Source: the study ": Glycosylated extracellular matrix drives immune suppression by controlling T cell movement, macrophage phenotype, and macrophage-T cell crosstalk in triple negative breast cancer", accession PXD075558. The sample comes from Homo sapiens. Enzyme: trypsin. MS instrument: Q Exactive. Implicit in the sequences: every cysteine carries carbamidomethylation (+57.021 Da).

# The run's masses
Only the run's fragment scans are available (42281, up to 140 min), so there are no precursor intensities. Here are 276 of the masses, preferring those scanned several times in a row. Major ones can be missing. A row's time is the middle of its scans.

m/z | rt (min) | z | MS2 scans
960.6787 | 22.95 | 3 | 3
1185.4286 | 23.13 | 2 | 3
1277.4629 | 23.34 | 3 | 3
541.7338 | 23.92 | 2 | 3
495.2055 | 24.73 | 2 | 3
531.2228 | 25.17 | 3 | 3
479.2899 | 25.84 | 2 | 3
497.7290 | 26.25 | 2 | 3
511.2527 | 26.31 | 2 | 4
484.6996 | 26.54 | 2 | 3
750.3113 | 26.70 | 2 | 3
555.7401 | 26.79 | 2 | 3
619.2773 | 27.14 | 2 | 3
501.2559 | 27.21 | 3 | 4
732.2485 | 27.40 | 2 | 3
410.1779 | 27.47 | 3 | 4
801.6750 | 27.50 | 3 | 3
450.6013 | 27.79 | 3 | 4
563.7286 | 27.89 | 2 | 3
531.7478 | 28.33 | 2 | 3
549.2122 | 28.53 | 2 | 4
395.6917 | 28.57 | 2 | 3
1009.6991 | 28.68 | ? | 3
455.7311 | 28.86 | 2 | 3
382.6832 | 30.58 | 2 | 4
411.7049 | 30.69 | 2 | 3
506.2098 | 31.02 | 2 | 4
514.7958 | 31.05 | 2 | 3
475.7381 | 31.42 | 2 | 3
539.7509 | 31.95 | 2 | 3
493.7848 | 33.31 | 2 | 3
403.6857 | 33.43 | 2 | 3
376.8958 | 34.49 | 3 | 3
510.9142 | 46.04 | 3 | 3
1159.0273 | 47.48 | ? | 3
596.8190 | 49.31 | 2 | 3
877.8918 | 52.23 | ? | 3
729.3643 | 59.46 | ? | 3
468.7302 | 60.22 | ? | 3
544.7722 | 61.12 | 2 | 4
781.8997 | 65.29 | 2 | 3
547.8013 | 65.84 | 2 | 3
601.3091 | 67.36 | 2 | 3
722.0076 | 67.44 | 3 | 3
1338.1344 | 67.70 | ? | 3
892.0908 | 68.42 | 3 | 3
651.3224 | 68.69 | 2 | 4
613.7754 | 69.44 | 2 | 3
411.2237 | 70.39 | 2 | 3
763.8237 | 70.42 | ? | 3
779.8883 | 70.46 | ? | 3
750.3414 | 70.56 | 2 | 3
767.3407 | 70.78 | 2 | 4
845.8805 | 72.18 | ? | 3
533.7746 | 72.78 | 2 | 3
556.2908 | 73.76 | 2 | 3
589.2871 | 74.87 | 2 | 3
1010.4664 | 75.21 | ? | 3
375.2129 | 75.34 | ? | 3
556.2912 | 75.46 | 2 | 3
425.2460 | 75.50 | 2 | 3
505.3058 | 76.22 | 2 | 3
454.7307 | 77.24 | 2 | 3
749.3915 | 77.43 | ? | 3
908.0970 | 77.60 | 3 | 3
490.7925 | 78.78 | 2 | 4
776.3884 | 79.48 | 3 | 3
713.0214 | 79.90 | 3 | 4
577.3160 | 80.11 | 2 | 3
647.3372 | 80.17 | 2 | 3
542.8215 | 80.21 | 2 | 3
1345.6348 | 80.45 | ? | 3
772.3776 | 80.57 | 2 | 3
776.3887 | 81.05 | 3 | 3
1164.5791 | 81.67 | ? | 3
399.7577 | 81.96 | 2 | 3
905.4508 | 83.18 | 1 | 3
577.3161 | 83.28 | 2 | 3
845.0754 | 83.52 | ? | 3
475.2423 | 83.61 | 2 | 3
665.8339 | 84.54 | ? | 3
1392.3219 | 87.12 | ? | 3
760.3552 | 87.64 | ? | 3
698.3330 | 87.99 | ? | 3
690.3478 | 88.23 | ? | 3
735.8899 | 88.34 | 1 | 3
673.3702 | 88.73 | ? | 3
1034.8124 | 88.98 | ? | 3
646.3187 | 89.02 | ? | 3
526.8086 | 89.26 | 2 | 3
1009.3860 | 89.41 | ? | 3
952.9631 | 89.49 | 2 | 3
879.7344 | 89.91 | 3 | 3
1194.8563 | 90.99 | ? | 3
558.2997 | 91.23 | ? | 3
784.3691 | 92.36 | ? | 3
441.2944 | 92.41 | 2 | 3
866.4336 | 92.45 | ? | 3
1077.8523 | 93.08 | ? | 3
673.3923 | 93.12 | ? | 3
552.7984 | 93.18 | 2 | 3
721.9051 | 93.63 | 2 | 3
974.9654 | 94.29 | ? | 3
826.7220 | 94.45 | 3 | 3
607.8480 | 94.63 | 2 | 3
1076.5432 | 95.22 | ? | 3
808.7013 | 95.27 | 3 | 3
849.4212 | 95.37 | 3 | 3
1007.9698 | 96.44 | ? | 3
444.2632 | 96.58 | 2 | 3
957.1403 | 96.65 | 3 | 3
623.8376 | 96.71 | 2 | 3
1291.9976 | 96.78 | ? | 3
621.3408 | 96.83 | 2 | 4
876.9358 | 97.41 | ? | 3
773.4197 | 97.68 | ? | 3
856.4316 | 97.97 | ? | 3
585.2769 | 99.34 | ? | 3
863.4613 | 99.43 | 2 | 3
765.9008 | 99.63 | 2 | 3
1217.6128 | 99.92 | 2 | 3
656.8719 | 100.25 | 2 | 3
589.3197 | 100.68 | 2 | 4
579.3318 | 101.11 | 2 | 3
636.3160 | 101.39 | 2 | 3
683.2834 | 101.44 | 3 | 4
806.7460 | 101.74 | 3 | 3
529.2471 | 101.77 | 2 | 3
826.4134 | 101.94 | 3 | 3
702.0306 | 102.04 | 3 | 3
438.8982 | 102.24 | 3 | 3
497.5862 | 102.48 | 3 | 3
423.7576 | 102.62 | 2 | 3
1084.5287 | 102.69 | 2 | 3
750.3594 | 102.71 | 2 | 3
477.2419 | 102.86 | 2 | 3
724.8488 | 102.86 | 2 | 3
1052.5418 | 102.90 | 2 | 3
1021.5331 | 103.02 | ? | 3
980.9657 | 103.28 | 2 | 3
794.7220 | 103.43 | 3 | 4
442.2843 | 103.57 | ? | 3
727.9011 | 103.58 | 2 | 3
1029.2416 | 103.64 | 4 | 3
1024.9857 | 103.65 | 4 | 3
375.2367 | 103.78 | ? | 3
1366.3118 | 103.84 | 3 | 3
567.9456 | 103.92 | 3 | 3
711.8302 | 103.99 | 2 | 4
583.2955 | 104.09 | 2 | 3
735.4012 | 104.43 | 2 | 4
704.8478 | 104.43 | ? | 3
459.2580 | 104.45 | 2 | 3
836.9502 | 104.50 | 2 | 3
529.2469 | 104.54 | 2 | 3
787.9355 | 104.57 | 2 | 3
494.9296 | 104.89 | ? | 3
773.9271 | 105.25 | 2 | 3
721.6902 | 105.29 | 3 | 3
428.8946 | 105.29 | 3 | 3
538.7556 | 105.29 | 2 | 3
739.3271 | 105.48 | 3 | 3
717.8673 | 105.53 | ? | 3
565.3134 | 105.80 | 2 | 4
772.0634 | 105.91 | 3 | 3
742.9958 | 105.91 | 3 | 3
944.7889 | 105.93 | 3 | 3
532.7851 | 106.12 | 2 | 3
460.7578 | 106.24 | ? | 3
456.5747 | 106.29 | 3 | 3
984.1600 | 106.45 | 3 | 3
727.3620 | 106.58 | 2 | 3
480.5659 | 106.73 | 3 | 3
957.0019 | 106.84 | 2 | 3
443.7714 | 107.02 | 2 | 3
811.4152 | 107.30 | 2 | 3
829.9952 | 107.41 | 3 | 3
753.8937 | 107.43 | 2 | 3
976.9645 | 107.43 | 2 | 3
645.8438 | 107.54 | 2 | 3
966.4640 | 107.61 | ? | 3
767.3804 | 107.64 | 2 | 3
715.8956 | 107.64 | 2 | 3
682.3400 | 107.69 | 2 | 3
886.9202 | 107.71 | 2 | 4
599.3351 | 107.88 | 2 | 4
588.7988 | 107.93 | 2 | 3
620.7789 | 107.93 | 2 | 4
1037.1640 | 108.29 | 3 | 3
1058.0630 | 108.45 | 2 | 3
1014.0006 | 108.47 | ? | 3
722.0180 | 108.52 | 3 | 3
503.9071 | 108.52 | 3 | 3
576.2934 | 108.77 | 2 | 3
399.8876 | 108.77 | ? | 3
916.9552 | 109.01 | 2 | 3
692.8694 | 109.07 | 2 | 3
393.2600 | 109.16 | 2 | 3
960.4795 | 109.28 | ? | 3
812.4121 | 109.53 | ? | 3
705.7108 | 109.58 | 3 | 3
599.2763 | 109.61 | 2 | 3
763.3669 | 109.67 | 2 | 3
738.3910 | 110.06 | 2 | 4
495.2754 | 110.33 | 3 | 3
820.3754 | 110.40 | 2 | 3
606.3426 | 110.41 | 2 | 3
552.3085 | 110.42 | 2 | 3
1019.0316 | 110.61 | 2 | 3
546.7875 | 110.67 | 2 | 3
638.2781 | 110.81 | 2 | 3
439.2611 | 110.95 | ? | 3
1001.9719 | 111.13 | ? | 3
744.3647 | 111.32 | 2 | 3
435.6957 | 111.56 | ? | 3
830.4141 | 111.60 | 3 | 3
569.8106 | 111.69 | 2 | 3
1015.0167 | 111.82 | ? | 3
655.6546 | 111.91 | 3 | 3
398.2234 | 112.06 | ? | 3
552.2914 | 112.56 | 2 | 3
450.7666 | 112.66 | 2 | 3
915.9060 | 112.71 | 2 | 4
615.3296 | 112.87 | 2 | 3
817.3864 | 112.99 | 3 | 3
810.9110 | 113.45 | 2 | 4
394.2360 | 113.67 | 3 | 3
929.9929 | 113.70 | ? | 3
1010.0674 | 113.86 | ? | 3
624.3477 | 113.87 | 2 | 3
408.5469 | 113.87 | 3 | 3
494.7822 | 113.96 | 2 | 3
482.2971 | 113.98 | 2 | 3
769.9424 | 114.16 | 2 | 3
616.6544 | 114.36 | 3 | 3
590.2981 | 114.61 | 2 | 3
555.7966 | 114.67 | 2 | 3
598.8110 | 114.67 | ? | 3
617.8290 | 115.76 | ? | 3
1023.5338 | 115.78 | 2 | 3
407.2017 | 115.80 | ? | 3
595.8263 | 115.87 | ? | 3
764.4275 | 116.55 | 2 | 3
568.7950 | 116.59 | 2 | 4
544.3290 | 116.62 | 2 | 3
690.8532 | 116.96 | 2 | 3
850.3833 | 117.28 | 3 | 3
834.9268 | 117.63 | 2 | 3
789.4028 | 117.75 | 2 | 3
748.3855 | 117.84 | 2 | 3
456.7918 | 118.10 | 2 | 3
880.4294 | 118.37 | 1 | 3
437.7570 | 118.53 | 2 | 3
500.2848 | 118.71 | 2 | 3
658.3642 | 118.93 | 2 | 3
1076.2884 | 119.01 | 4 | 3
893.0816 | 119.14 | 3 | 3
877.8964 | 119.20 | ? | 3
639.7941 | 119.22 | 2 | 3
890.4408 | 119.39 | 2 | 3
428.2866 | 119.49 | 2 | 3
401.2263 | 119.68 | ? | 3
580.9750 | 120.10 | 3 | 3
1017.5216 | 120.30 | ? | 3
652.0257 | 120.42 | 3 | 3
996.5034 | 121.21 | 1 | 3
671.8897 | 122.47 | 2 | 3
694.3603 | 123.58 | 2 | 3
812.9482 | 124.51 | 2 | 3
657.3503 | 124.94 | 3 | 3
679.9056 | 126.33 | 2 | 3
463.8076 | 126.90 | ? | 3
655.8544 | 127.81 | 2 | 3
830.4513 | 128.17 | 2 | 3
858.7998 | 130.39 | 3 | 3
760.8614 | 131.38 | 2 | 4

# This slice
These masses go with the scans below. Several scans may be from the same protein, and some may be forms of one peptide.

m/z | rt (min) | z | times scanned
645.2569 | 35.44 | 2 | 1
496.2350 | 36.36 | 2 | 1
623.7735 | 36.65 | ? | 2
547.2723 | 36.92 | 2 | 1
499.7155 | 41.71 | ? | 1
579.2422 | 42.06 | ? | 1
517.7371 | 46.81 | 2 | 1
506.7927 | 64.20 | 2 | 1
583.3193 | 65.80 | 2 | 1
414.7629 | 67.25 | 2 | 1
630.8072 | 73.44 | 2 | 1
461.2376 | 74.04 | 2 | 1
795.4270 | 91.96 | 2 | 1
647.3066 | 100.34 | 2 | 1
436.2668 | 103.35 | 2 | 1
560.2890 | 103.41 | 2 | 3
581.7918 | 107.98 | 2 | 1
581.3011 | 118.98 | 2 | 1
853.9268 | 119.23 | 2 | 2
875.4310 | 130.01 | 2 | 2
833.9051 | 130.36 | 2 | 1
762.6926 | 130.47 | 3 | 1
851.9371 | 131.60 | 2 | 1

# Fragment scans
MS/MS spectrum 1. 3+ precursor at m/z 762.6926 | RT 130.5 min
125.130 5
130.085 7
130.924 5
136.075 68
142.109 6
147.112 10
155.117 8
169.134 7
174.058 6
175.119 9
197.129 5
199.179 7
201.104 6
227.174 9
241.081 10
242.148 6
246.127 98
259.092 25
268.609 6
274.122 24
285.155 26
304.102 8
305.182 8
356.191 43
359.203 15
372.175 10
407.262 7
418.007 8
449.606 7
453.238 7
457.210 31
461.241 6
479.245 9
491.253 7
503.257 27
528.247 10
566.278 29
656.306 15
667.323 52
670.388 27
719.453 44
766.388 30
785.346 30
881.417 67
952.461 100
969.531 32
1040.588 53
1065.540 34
Annotated peaks:
952.461	y10
246.127	a2
136.075	imm(Y)
881.417	y9
667.323	y7
1065.540	y11
457.210	int. PVME
766.388	y8
566.278	y6
274.122	b2
656.306	int. PVMEAQ
528.247	int. PVMEA
147.112	y1
479.245	y5
305.182	y3
130.085	y1-NH3
169.134	int. PV-CO
461.241	y5-H2O
197.129	int. PV
Proposed peptide: CIPVMEAQEYIAN[+0.9840]VTSSSSAK - 0.99

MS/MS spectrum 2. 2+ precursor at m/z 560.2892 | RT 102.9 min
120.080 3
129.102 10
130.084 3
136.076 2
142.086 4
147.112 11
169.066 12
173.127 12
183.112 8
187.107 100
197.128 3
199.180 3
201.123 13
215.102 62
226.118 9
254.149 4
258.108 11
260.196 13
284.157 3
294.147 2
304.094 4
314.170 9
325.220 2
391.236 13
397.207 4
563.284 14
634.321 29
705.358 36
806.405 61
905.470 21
Annotated peaks:
187.107	a2
215.102	b2
806.405	y8
705.358	y7
634.321	y6
905.470	y9
563.284	y5
201.123	int. VT
391.236	y3
260.196	y2
173.127	int. VT-CO
147.112	y1
129.102	y1-H2O
314.170	b3
183.112	int. VT-H2O
397.207	b4-H2O
304.094	int. GDM
130.084	y1-NH3
Proposed peptide: DVVTAAGDMLK - 0.99

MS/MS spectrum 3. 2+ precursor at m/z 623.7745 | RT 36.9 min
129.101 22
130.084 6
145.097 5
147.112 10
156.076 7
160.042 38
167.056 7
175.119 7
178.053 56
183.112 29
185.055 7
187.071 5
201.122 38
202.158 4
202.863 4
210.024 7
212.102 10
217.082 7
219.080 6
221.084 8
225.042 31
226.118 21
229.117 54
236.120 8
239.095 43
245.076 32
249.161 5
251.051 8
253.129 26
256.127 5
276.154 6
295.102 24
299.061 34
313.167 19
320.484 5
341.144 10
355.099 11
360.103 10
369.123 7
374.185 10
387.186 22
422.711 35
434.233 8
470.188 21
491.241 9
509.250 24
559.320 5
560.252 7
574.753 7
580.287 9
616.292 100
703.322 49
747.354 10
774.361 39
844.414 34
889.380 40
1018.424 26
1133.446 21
Annotated peaks:
616.292	y5
229.117	b2
703.322	y6
889.380	y8
774.361	y7
201.122	a2
1018.424	y9
129.101	y1-H2O
387.186	y3-H2O
470.188	int. PNEE
1133.446	y10
360.103	int. DED
147.112	y1
341.144	int. PNE
130.084	y1-NH3
276.154	y2
256.127	int. ASP
Proposed peptide: LDEDASPNEEK - 0.99

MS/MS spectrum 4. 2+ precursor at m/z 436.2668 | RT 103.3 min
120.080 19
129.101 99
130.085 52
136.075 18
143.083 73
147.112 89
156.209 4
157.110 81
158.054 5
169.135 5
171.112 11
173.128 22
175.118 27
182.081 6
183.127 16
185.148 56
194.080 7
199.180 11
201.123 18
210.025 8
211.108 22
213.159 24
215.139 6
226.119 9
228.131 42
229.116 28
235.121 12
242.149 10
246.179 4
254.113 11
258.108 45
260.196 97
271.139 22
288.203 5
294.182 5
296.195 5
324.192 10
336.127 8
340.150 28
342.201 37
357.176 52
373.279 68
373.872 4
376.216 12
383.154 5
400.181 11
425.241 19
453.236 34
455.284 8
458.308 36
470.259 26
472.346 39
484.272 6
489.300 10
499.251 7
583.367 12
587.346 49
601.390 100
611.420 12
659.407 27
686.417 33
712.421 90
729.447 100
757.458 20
Annotated peaks:
601.390	y5
729.447	y6
129.101	y1-H2O
260.196	y2
712.421	y6-NH3
147.112	y1
143.083	b1
373.279	y3
130.085	y1-NH3
357.176	int. QEV
258.108	int. QE
472.346	y4
342.201	int. EVL
229.116	int. EV
470.259	int. QEVL
213.159	int. VL
211.108	int. EV-H2O
271.139	b2
201.123	int. EV-CO
254.113	b2-NH3
400.181	b3
324.192	int. EVL-H2O
455.284	int. EVLL
499.251	b4
383.154	b3-NH3
Proposed peptide: [+43.0058]-VQEVLLK - 0.85

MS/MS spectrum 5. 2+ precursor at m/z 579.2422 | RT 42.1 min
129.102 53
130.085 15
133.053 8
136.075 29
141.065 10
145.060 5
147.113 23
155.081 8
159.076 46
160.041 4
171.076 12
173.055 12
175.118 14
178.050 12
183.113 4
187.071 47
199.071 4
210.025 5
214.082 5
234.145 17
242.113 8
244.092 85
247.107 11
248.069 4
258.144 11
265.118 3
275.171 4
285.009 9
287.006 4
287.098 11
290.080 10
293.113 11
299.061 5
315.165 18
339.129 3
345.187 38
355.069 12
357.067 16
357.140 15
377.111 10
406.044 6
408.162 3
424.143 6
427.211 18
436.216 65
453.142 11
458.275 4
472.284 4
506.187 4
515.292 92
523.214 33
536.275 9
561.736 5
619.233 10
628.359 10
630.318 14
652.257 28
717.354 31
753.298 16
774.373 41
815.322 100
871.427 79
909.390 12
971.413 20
Annotated peaks:
815.322	y6
244.092	b3
129.102	y1-H2O
187.071	b2
159.076	a2
523.214	y4
136.075	imm(Y)
652.257	y5
147.113	y1
971.413	y8
234.145	y2
130.085	y1-NH3
453.142	int. YEC
377.111	int. CES
506.187	y4-NH3
408.162	y6++
Proposed peptide: DAGVYECESK - 0.99

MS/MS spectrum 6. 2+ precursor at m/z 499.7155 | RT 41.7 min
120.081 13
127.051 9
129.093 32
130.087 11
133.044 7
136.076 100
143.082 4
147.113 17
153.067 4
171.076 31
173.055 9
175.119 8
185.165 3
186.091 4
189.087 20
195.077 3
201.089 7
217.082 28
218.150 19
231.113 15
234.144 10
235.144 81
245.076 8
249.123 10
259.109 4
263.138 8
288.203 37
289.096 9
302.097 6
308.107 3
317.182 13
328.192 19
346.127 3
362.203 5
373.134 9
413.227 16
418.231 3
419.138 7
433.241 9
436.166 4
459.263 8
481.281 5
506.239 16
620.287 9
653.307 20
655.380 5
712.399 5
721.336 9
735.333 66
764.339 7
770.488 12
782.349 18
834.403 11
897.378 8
Annotated peaks:
217.082	b2
653.307	y5
189.087	a2
218.150	y2
782.349	y6
147.113	y1
506.239	y4
120.081	imm(F)
130.087	y1-NH3
897.378	y7
133.044	imm(C(cam))
764.339	y6-H2O
436.166	int. FCQ
346.127	b3
Proposed peptide: TDEFCQAK - 0.99

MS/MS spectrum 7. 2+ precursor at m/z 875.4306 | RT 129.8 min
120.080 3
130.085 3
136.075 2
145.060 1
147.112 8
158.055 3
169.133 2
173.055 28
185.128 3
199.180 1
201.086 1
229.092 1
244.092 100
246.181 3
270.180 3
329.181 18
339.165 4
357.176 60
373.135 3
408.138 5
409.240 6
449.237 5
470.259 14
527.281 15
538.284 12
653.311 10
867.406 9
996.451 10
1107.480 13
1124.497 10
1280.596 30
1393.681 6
Annotated peaks:
244.092	b2
357.176	b3
1280.596	y11
173.055	b1
329.181	a3
527.281	b5
470.259	b4
1107.480	y9-NH3
538.284	y4
996.451	y8
1124.497	y9
653.311	y5
867.406	y7
147.112	y1
409.240	y3
1393.681	y12
408.138	int. DEY
339.165	b3-H2O
130.085	y1-NH3
246.181	y2
270.180	int. LGV
373.135	int. QED
185.128	int. AL
136.075	imm(Y)
145.060	a1
Proposed peptide: [+43.0058]-EALLGVQEDVDEYVK - 0.90

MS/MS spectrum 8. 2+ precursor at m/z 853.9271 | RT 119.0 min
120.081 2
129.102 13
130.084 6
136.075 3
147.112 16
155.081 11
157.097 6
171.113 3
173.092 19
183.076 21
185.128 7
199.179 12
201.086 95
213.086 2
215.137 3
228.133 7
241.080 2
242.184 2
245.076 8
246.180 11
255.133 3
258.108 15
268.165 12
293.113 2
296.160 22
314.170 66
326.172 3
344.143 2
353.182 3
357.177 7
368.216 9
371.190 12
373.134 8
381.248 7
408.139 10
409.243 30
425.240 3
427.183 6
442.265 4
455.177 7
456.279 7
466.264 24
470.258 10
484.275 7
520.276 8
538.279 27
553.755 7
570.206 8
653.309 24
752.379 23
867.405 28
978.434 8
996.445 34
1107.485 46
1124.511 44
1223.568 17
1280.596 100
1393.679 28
Against scan 7, the neutral mass is about 43.01 Da lighter. Shared peaks include scan 7's y3, y4, y5, y7, y8, y9, y11 and y12. Moved by the same mass: that scan's b2 to 201.086, b3 to 314.170, b5 to 484.275.
Annotated peaks:
1280.596	y11
201.086	b2
314.170	b3
1107.485	y9-NH3
1124.511	y9
996.445	y8
409.243	y3
867.405	y7
1393.679	y12
538.279	y4
653.309	y5
466.264	b5-H2O
752.379	y6
296.160	b3-H2O
183.076	b2-H2O
173.092	a2
1223.568	y10
147.112	y1
258.108	int. QE
129.102	y1-H2O
246.180	y2
408.139	int. DEY
373.134	int. QED
978.434	y8-H2O
245.076	int. ED
520.276	y4-H2O
357.177	int. VQE
185.128	int. AL
456.279	a5
228.133	int. VQ
553.755	y9-H2O++
484.275	b5
130.084	y1-NH3
157.097	int. GV
136.075	imm(Y)
171.113	int. LG
344.143	int. EDV
293.113	int. EY
Proposed peptide: EALLGVQEDVDEYVK - 0.99

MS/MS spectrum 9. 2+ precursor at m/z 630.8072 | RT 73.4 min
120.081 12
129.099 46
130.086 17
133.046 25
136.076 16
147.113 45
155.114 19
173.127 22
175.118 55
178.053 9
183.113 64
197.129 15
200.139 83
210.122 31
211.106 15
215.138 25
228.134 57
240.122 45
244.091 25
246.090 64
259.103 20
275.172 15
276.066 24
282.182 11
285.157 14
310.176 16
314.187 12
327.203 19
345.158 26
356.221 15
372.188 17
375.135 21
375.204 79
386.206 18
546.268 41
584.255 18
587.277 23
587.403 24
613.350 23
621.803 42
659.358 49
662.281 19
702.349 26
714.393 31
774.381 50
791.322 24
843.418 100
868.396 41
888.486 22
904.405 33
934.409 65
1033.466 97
Annotated peaks:
1033.466	y9
200.139	a2
375.204	y3
934.409	y8
228.134	b2
774.381	y7
659.358	y6
147.113	y1
621.803	precursor-H2O++
868.396	b8-H2O
546.268	y5
210.122	b2-H2O
276.066	int. CD
375.135	int. VCD
327.203	b3
584.255	b5-H2O
130.086	y1-NH3
310.176	b3-NH3
211.106	b2-NH3
285.157	int. LGN
Proposed peptide: QVVCDLGNPMK - 0.99

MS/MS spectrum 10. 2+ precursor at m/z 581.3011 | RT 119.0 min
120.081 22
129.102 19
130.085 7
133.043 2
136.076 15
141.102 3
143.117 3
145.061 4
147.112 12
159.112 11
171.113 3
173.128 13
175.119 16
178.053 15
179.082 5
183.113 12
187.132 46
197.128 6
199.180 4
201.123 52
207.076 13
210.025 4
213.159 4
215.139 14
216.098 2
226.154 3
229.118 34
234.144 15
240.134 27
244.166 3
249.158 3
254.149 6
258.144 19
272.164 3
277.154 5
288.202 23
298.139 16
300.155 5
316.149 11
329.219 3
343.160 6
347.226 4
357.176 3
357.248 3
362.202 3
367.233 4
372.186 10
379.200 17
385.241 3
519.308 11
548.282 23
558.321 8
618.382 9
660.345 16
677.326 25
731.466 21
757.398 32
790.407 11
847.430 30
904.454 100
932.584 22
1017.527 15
Annotated peaks:
904.454	y8
847.430	y7
240.134	b2-H2O
677.326	y5
548.282	y4
288.202	y2
258.144	b2
175.119	y1
1017.527	y9
790.407	y6
372.186	b4
300.155	int. GLE
145.061	b1
357.176	int. GGLE
Proposed peptide: [+43.0058]-TLGGLEMELR - 0.85

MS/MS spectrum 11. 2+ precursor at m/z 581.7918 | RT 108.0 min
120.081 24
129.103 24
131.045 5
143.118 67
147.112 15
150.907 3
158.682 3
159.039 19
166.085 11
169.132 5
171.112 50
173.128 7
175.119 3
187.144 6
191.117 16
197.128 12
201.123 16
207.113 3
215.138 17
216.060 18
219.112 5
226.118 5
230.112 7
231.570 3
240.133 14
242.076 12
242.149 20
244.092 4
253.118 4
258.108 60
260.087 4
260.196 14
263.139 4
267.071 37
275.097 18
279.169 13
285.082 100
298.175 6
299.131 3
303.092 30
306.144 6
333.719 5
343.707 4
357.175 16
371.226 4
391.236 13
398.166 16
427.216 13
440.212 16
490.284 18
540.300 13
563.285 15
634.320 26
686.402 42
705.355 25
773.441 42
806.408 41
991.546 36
Against scan 2, this peptide measures about 43.01 Da heavier. The peaks in common include scan 2's y1, y2, y3, y5, y6, y7 and y8. Moved by the same mass: that scan's b2 to 258.108, b3 to 357.175.
Annotated peaks:
258.108	b2
806.408	y8
634.320	y6
705.355	y7
129.103	y1-H2O
159.039	b1
440.212	b4-H2O
357.175	b3
147.112	y1
563.285	y5
260.196	y2
391.236	y3
230.112	a2
131.045	a1
244.092	int. AGD
371.226	int. VVTA
Proposed peptide: [+43.0058]-DVVTAAGDMLK - 0.85

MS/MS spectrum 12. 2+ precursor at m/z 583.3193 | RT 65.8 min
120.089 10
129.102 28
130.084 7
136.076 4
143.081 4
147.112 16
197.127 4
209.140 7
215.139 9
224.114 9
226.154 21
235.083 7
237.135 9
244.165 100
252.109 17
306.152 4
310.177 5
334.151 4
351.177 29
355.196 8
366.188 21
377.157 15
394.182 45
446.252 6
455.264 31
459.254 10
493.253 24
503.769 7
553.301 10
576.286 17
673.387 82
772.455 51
Annotated peaks:
244.165	y2
673.387	y6
772.455	y7
394.182	b3
455.264	y8++
351.177	int. NHV
129.102	y1-H2O
493.253	b4
226.154	y2-H2O
366.188	a3
576.286	b5-H2O
252.109	int. NH
147.112	y1
377.157	b3-NH3
459.254	y4
215.139	int. TL
237.135	int. HV
224.114	int. NH-CO
355.196	y3-NH3
503.769	y9-NH3++
130.084	y1-NH3
209.140	int. HV-CO
446.252	y8-H2O++
197.127	int. TL-H2O
143.081	b1
Proposed peptide: [+43.0058]-VNHVTLSQPK - 0.90

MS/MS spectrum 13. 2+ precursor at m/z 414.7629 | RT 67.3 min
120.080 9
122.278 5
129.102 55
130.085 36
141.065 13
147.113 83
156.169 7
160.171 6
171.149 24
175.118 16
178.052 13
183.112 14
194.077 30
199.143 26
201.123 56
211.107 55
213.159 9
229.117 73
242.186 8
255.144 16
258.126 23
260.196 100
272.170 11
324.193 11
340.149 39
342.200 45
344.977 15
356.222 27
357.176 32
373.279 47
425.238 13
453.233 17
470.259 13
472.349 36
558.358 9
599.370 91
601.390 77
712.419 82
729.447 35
Relative to scan 4, the neutral mass is about 43.01 Da lighter. The peaks in common include scan 4's y1, y2, y3, y4, y5 and y6. Shifted by that mass: that scan's b3 to 357.176.
Annotated peaks:
260.196	y2
147.113	y1
712.419	y6-NH3
601.390	y5
229.117	int. EV
201.123	int. EV-CO
129.102	y1-H2O
211.107	b2-NH3
373.279	y3
342.200	int. EVL
340.149	b3-NH3
130.085	y1-NH3
472.349	y4
729.447	y6
357.176	b3
356.222	y6-H2O++
470.259	int. QEVL
324.193	int. EVL-H2O
213.159	int. VL
242.186	y2-H2O
Proposed peptide: VQEVLLK - 0.99

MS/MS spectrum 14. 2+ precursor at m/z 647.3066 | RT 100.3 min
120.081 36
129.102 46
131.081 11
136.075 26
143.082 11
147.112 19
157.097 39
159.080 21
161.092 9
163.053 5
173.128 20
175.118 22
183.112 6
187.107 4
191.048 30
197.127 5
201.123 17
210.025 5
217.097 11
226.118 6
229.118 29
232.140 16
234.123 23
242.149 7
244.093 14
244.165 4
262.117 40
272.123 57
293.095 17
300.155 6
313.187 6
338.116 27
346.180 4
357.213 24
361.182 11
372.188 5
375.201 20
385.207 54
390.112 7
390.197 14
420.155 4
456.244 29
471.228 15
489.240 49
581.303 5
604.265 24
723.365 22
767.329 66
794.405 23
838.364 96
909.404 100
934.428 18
Annotated peaks:
909.404	y8
838.364	y7
767.329	y6
272.123	b2
385.207	b3
489.240	y4
129.102	a1
157.097	b1
456.244	b4
229.118	int. DL
136.075	imm(Y)
357.213	a3
604.265	y5
175.118	y1
201.123	int. DL-CO
232.140	y2
471.228	y4-H2O
244.093	int. DQ
361.182	y3
143.082	int. AA
300.155	int. DLA
Proposed peptide: [+43.0058]-LDLAAYDQEGR - 0.90

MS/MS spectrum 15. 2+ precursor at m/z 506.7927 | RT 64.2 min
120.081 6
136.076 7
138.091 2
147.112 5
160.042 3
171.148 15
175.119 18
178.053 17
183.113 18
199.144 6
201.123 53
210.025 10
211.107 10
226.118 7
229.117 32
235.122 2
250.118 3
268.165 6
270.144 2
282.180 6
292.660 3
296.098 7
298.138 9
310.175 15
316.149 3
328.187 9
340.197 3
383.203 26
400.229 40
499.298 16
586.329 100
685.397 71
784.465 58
Annotated peaks:
586.329	y5
685.397	y6
784.465	y7
201.123	a2
400.229	y3
229.117	b2
383.203	y3-NH3
175.119	y1
499.298	y4
310.175	b3-H2O
171.148	int. VV-CO
211.107	b2-H2O
328.187	b3
226.118	int. PQ
199.144	int. VV
Proposed peptide: EVVVSVPQR - 0.99

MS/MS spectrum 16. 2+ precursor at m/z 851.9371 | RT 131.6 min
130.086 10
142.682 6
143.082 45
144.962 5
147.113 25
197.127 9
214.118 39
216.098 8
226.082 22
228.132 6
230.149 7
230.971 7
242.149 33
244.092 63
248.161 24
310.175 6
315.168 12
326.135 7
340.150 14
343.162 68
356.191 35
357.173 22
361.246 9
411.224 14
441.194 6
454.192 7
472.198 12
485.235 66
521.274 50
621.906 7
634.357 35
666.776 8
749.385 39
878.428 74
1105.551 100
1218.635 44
Annotated peaks:
1105.551	y9
878.428	y7
343.162	int. VNE
485.235	b4
244.092	int. NE
521.274	y4
143.082	b1
1218.635	y10
214.118	int. VN
749.385	y6
356.191	b3
634.357	y5
242.149	b2
147.113	y1
248.161	y2
226.082	int. NE-H2O
130.086	y1-NH3
361.246	y3
216.098	int. NE-CO
230.149	y2-H2O
228.132	int. IN
Proposed peptide: [+43.0058]-VVNEINIEDLCLTK - 0.90

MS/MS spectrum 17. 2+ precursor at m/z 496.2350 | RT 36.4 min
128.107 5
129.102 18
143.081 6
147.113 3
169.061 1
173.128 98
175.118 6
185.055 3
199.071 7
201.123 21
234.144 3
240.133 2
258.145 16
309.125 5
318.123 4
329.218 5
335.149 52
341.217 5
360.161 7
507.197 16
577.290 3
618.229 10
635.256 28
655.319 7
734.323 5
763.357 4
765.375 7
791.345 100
Annotated peaks:
791.345	y7
173.128	a2
335.149	y2
635.256	y5
201.123	b2
507.197	y4
258.145	b3
618.229	y5-NH3
175.118	y1
734.323	y6
309.125	y5-H2O++
318.123	y2-NH3
240.133	b3-H2O
Proposed peptide: TVGVQGDCR - 0.99

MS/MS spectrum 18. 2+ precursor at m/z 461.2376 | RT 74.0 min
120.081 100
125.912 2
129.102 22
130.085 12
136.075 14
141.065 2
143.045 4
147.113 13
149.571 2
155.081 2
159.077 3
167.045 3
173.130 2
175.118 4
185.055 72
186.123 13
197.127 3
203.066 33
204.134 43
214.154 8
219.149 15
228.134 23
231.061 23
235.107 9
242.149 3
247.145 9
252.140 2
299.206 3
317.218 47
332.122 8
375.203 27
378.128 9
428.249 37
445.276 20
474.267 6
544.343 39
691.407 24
Annotated peaks:
120.081	imm(F)
317.218	y3
204.134	y2
544.343	y5
428.249	y4-NH3
203.066	a2
375.203	int. FVQ
691.407	y6
231.061	b2
228.134	int. VQ
129.102	y1-H2O
445.276	y4
219.149	int. FV-CO
186.123	y2-H2O
147.113	y1
130.085	y1-NH3
247.145	int. FV
378.128	b3
214.154	int. QI-CO
242.149	int. QI
299.206	y3-H2O
Proposed peptide: DDFVQIGK - 0.99

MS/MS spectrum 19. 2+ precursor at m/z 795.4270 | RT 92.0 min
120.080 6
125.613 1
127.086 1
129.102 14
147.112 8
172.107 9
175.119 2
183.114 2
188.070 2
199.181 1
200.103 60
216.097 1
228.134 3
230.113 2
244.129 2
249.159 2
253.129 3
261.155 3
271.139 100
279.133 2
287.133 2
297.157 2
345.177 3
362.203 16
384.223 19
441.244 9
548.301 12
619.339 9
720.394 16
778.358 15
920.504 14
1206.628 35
Annotated peaks:
271.139	b3
200.103	b2
1206.628	y12
384.223	b4
362.203	y3
720.394	y7
129.102	y1-H2O
920.504	y9
548.301	y5
619.339	y6
172.107	a2
441.244	b5
147.112	y1
261.155	y2
253.129	b3-H2O
345.177	y3-NH3
287.133	int. GQT
244.129	y2-NH3
230.113	int. QT
216.097	int. TN
Proposed peptide: [+43.0058]-GVAIGQTSLTASVTNK - 0.90

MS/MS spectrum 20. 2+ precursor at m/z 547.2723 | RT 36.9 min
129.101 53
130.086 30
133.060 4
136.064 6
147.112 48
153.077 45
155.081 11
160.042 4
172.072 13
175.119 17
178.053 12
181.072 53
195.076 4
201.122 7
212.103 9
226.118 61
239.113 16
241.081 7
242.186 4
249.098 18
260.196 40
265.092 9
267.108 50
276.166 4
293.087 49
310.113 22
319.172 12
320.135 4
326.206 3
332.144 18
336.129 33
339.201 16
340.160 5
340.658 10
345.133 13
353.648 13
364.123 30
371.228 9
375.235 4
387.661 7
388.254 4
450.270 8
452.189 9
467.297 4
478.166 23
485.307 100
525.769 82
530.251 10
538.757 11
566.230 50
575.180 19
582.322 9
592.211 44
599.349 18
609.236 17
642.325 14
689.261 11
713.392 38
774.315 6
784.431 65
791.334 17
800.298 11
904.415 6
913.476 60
Annotated peaks:
485.307	y4
784.431	y7
226.118	int. PQ
913.476	y8
129.101	y1-H2O
181.072	b1
147.112	y1
153.077	a1
592.211	b5-NH3
260.196	y2
713.392	y6
130.086	y1-NH3
478.166	b4-NH3
310.113	b2
599.349	y5
609.236	b5
339.201	int. PQL
353.648	b6++
345.133	b6-NH3++
538.757	precursor-NH3++
689.261	b6-NH3
212.103	int. NP
371.228	y3-NH3
582.322	y5-NH3
340.160	int. NPQ
467.297	y4-H2O
388.254	y3
242.186	y2-H2O
Proposed peptide: [+43.0058]-HEANNPQLK - 0.90

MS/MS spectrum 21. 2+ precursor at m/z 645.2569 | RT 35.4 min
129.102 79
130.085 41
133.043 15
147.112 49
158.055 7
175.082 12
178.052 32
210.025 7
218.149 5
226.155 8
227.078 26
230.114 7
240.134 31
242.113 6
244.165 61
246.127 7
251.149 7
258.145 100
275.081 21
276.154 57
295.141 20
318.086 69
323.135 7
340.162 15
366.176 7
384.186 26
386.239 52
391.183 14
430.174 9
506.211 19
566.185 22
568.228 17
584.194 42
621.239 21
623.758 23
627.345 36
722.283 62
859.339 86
Annotated peaks:
258.145	y2-H2O
859.339	y7
129.102	y1-H2O
318.086	b2
722.283	y6
276.154	y2
147.112	y1
130.085	y1-NH3
621.239	y5
506.211	y4
568.228	b4
133.043	imm(C(cam))
391.183	y3
430.174	y7++
251.149	int. IH
158.055	b1
Proposed peptide: [+43.0058]-NCIHTDDDEK - 0.90

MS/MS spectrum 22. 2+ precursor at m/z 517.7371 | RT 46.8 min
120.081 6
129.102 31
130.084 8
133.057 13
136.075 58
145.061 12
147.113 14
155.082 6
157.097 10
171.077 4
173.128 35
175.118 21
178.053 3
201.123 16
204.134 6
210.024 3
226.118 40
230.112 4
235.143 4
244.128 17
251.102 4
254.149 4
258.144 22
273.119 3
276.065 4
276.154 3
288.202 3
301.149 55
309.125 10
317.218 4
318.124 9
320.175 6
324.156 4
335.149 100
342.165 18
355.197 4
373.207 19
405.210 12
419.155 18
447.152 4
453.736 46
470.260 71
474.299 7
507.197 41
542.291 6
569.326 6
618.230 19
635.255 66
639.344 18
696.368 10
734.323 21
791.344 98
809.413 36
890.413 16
Against scan 17, this peptide measures about 43.00 Da heavier. Recurring here: scan 17's y1, y2, y4, y5, y6 and y7. Moved by the same mass: that scan's b2 to 244.128, b3 to 301.149.
Annotated peaks:
335.149	y2
791.344	y7
635.255	y5
301.149	b3
507.197	y4
226.118	b2-H2O
129.102	int. VG-CO
175.118	y1
734.323	y6
618.230	y5-NH3
244.128	b2
890.413	y8
145.061	b1
309.125	y5-H2O++
157.097	int. VG
318.124	y2-NH3
276.065	int. DC
Proposed peptide: [+43.0058]-TVGVQGDCR - 0.90

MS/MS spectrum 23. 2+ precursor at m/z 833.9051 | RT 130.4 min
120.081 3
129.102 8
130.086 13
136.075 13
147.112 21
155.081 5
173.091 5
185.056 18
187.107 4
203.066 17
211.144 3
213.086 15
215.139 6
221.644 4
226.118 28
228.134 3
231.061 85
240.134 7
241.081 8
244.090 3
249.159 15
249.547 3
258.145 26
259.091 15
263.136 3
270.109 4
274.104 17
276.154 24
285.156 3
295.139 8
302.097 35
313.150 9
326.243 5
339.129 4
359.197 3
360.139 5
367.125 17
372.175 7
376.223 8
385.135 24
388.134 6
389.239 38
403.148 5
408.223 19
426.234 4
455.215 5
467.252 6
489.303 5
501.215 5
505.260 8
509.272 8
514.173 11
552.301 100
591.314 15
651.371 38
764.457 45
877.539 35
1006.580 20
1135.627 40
Annotated peaks:
552.301	y4
231.061	b2
764.457	y6
1135.627	y9
651.371	y5
389.239	y3
302.097	b3
877.539	y7
258.145	y2-H2O
385.135	b4-H2O
276.154	y2
147.112	y1
1006.580	y8
203.066	a2
274.104	a3
259.091	int. EE
136.075	imm(Y)
130.086	y1-NH3
514.173	b5-H2O
376.223	int. LVY
129.102	y1-H2O
241.081	int. EE-H2O
372.175	int. EEI
388.134	int. EEE
173.091	int. AT
501.215	int. EEEI
155.081	int. AT-H2O
360.139	int. TEE
489.303	int. ILVY
403.148	b4
326.243	int. ILV
263.136	int. VY
Proposed peptide: DN[+0.9840]ATEEEILVYLEK - 0.98

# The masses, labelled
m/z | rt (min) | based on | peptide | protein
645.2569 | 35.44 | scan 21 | [+43.0058]-NCIHTDDDEK | SQOR
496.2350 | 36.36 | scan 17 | TVGVQGDCR | GMPS
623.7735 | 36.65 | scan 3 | LDEDASPNEEK | KLC2
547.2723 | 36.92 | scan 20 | [+43.0058]-HEANNPQLK | STIP1
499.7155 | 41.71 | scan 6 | TDEFCQAK | LEMD2
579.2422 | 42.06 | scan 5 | DAGVYECESK | VCAM1
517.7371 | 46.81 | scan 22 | [+43.0058]-TVGVQGDCR | GMPS
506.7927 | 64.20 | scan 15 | EVVVSVPQR | NUP210
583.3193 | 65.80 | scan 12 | [+43.0058]-VNHVTLSQPK | B2M
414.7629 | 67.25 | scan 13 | VQEVLLK | HYOU1
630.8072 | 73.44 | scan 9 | QVVCDLGNPMK | ITGAV
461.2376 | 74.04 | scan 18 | DDFVQIGK | NUP210
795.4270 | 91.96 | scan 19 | [+43.0058]-GVAIGQTSLTASVTNK | NUP210
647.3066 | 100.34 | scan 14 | [+43.0058]-LDLAAYDQEGR | NUP210
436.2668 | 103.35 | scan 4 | [+43.0058]-VQEVLLK | HYOU1
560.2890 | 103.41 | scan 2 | DVVTAAGDMLK | PSAP
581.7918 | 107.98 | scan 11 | [+43.0058]-DVVTAAGDMLK | PSAP
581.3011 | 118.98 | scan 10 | [+43.0058]-TLGGLEMELR | HYOU1
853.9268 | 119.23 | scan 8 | EALLGVQEDVDEYVK | RCN2
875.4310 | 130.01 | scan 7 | [+43.0058]-EALLGVQEDVDEYVK | RCN2
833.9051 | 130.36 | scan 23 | DN[+0.9840]ATEEEILVYLEK | PSAP
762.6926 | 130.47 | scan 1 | CIPVMEAQEYIAN[+0.9840]VTSSSSAK | LEMD2
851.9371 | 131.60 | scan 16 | [+43.0058]-VVNEINIEDLCLTK | CISD2

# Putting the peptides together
- Scans 1 and 6: 2 peptides of LEM domain-containing protein 2 (LEMD2, Q8NC56). These scans cover residues 257-264 and 299-319 of its 503 residues.
- Scans 2, 11 and 23: 2 peptides of Prosaposin (PSAP, P07602). These scans cover residues 68-92 of its 524 residues.
- Scans 4, 10 and 13: 2 peptides of Hypoxia up-regulated protein 1 (HYOU1, Q9Y4L1). These scans cover residues 269-278 and 392-398 of its 999 residues.
- Scans 14, 15, 18 and 19: 4 peptides of Nuclear pore membrane glycoprotein 210 (NUP210, Q8TEM1). These scans cover residues 787-797, 1048-1063, 1430-1437 and 1548-1556 of its 1887 residues.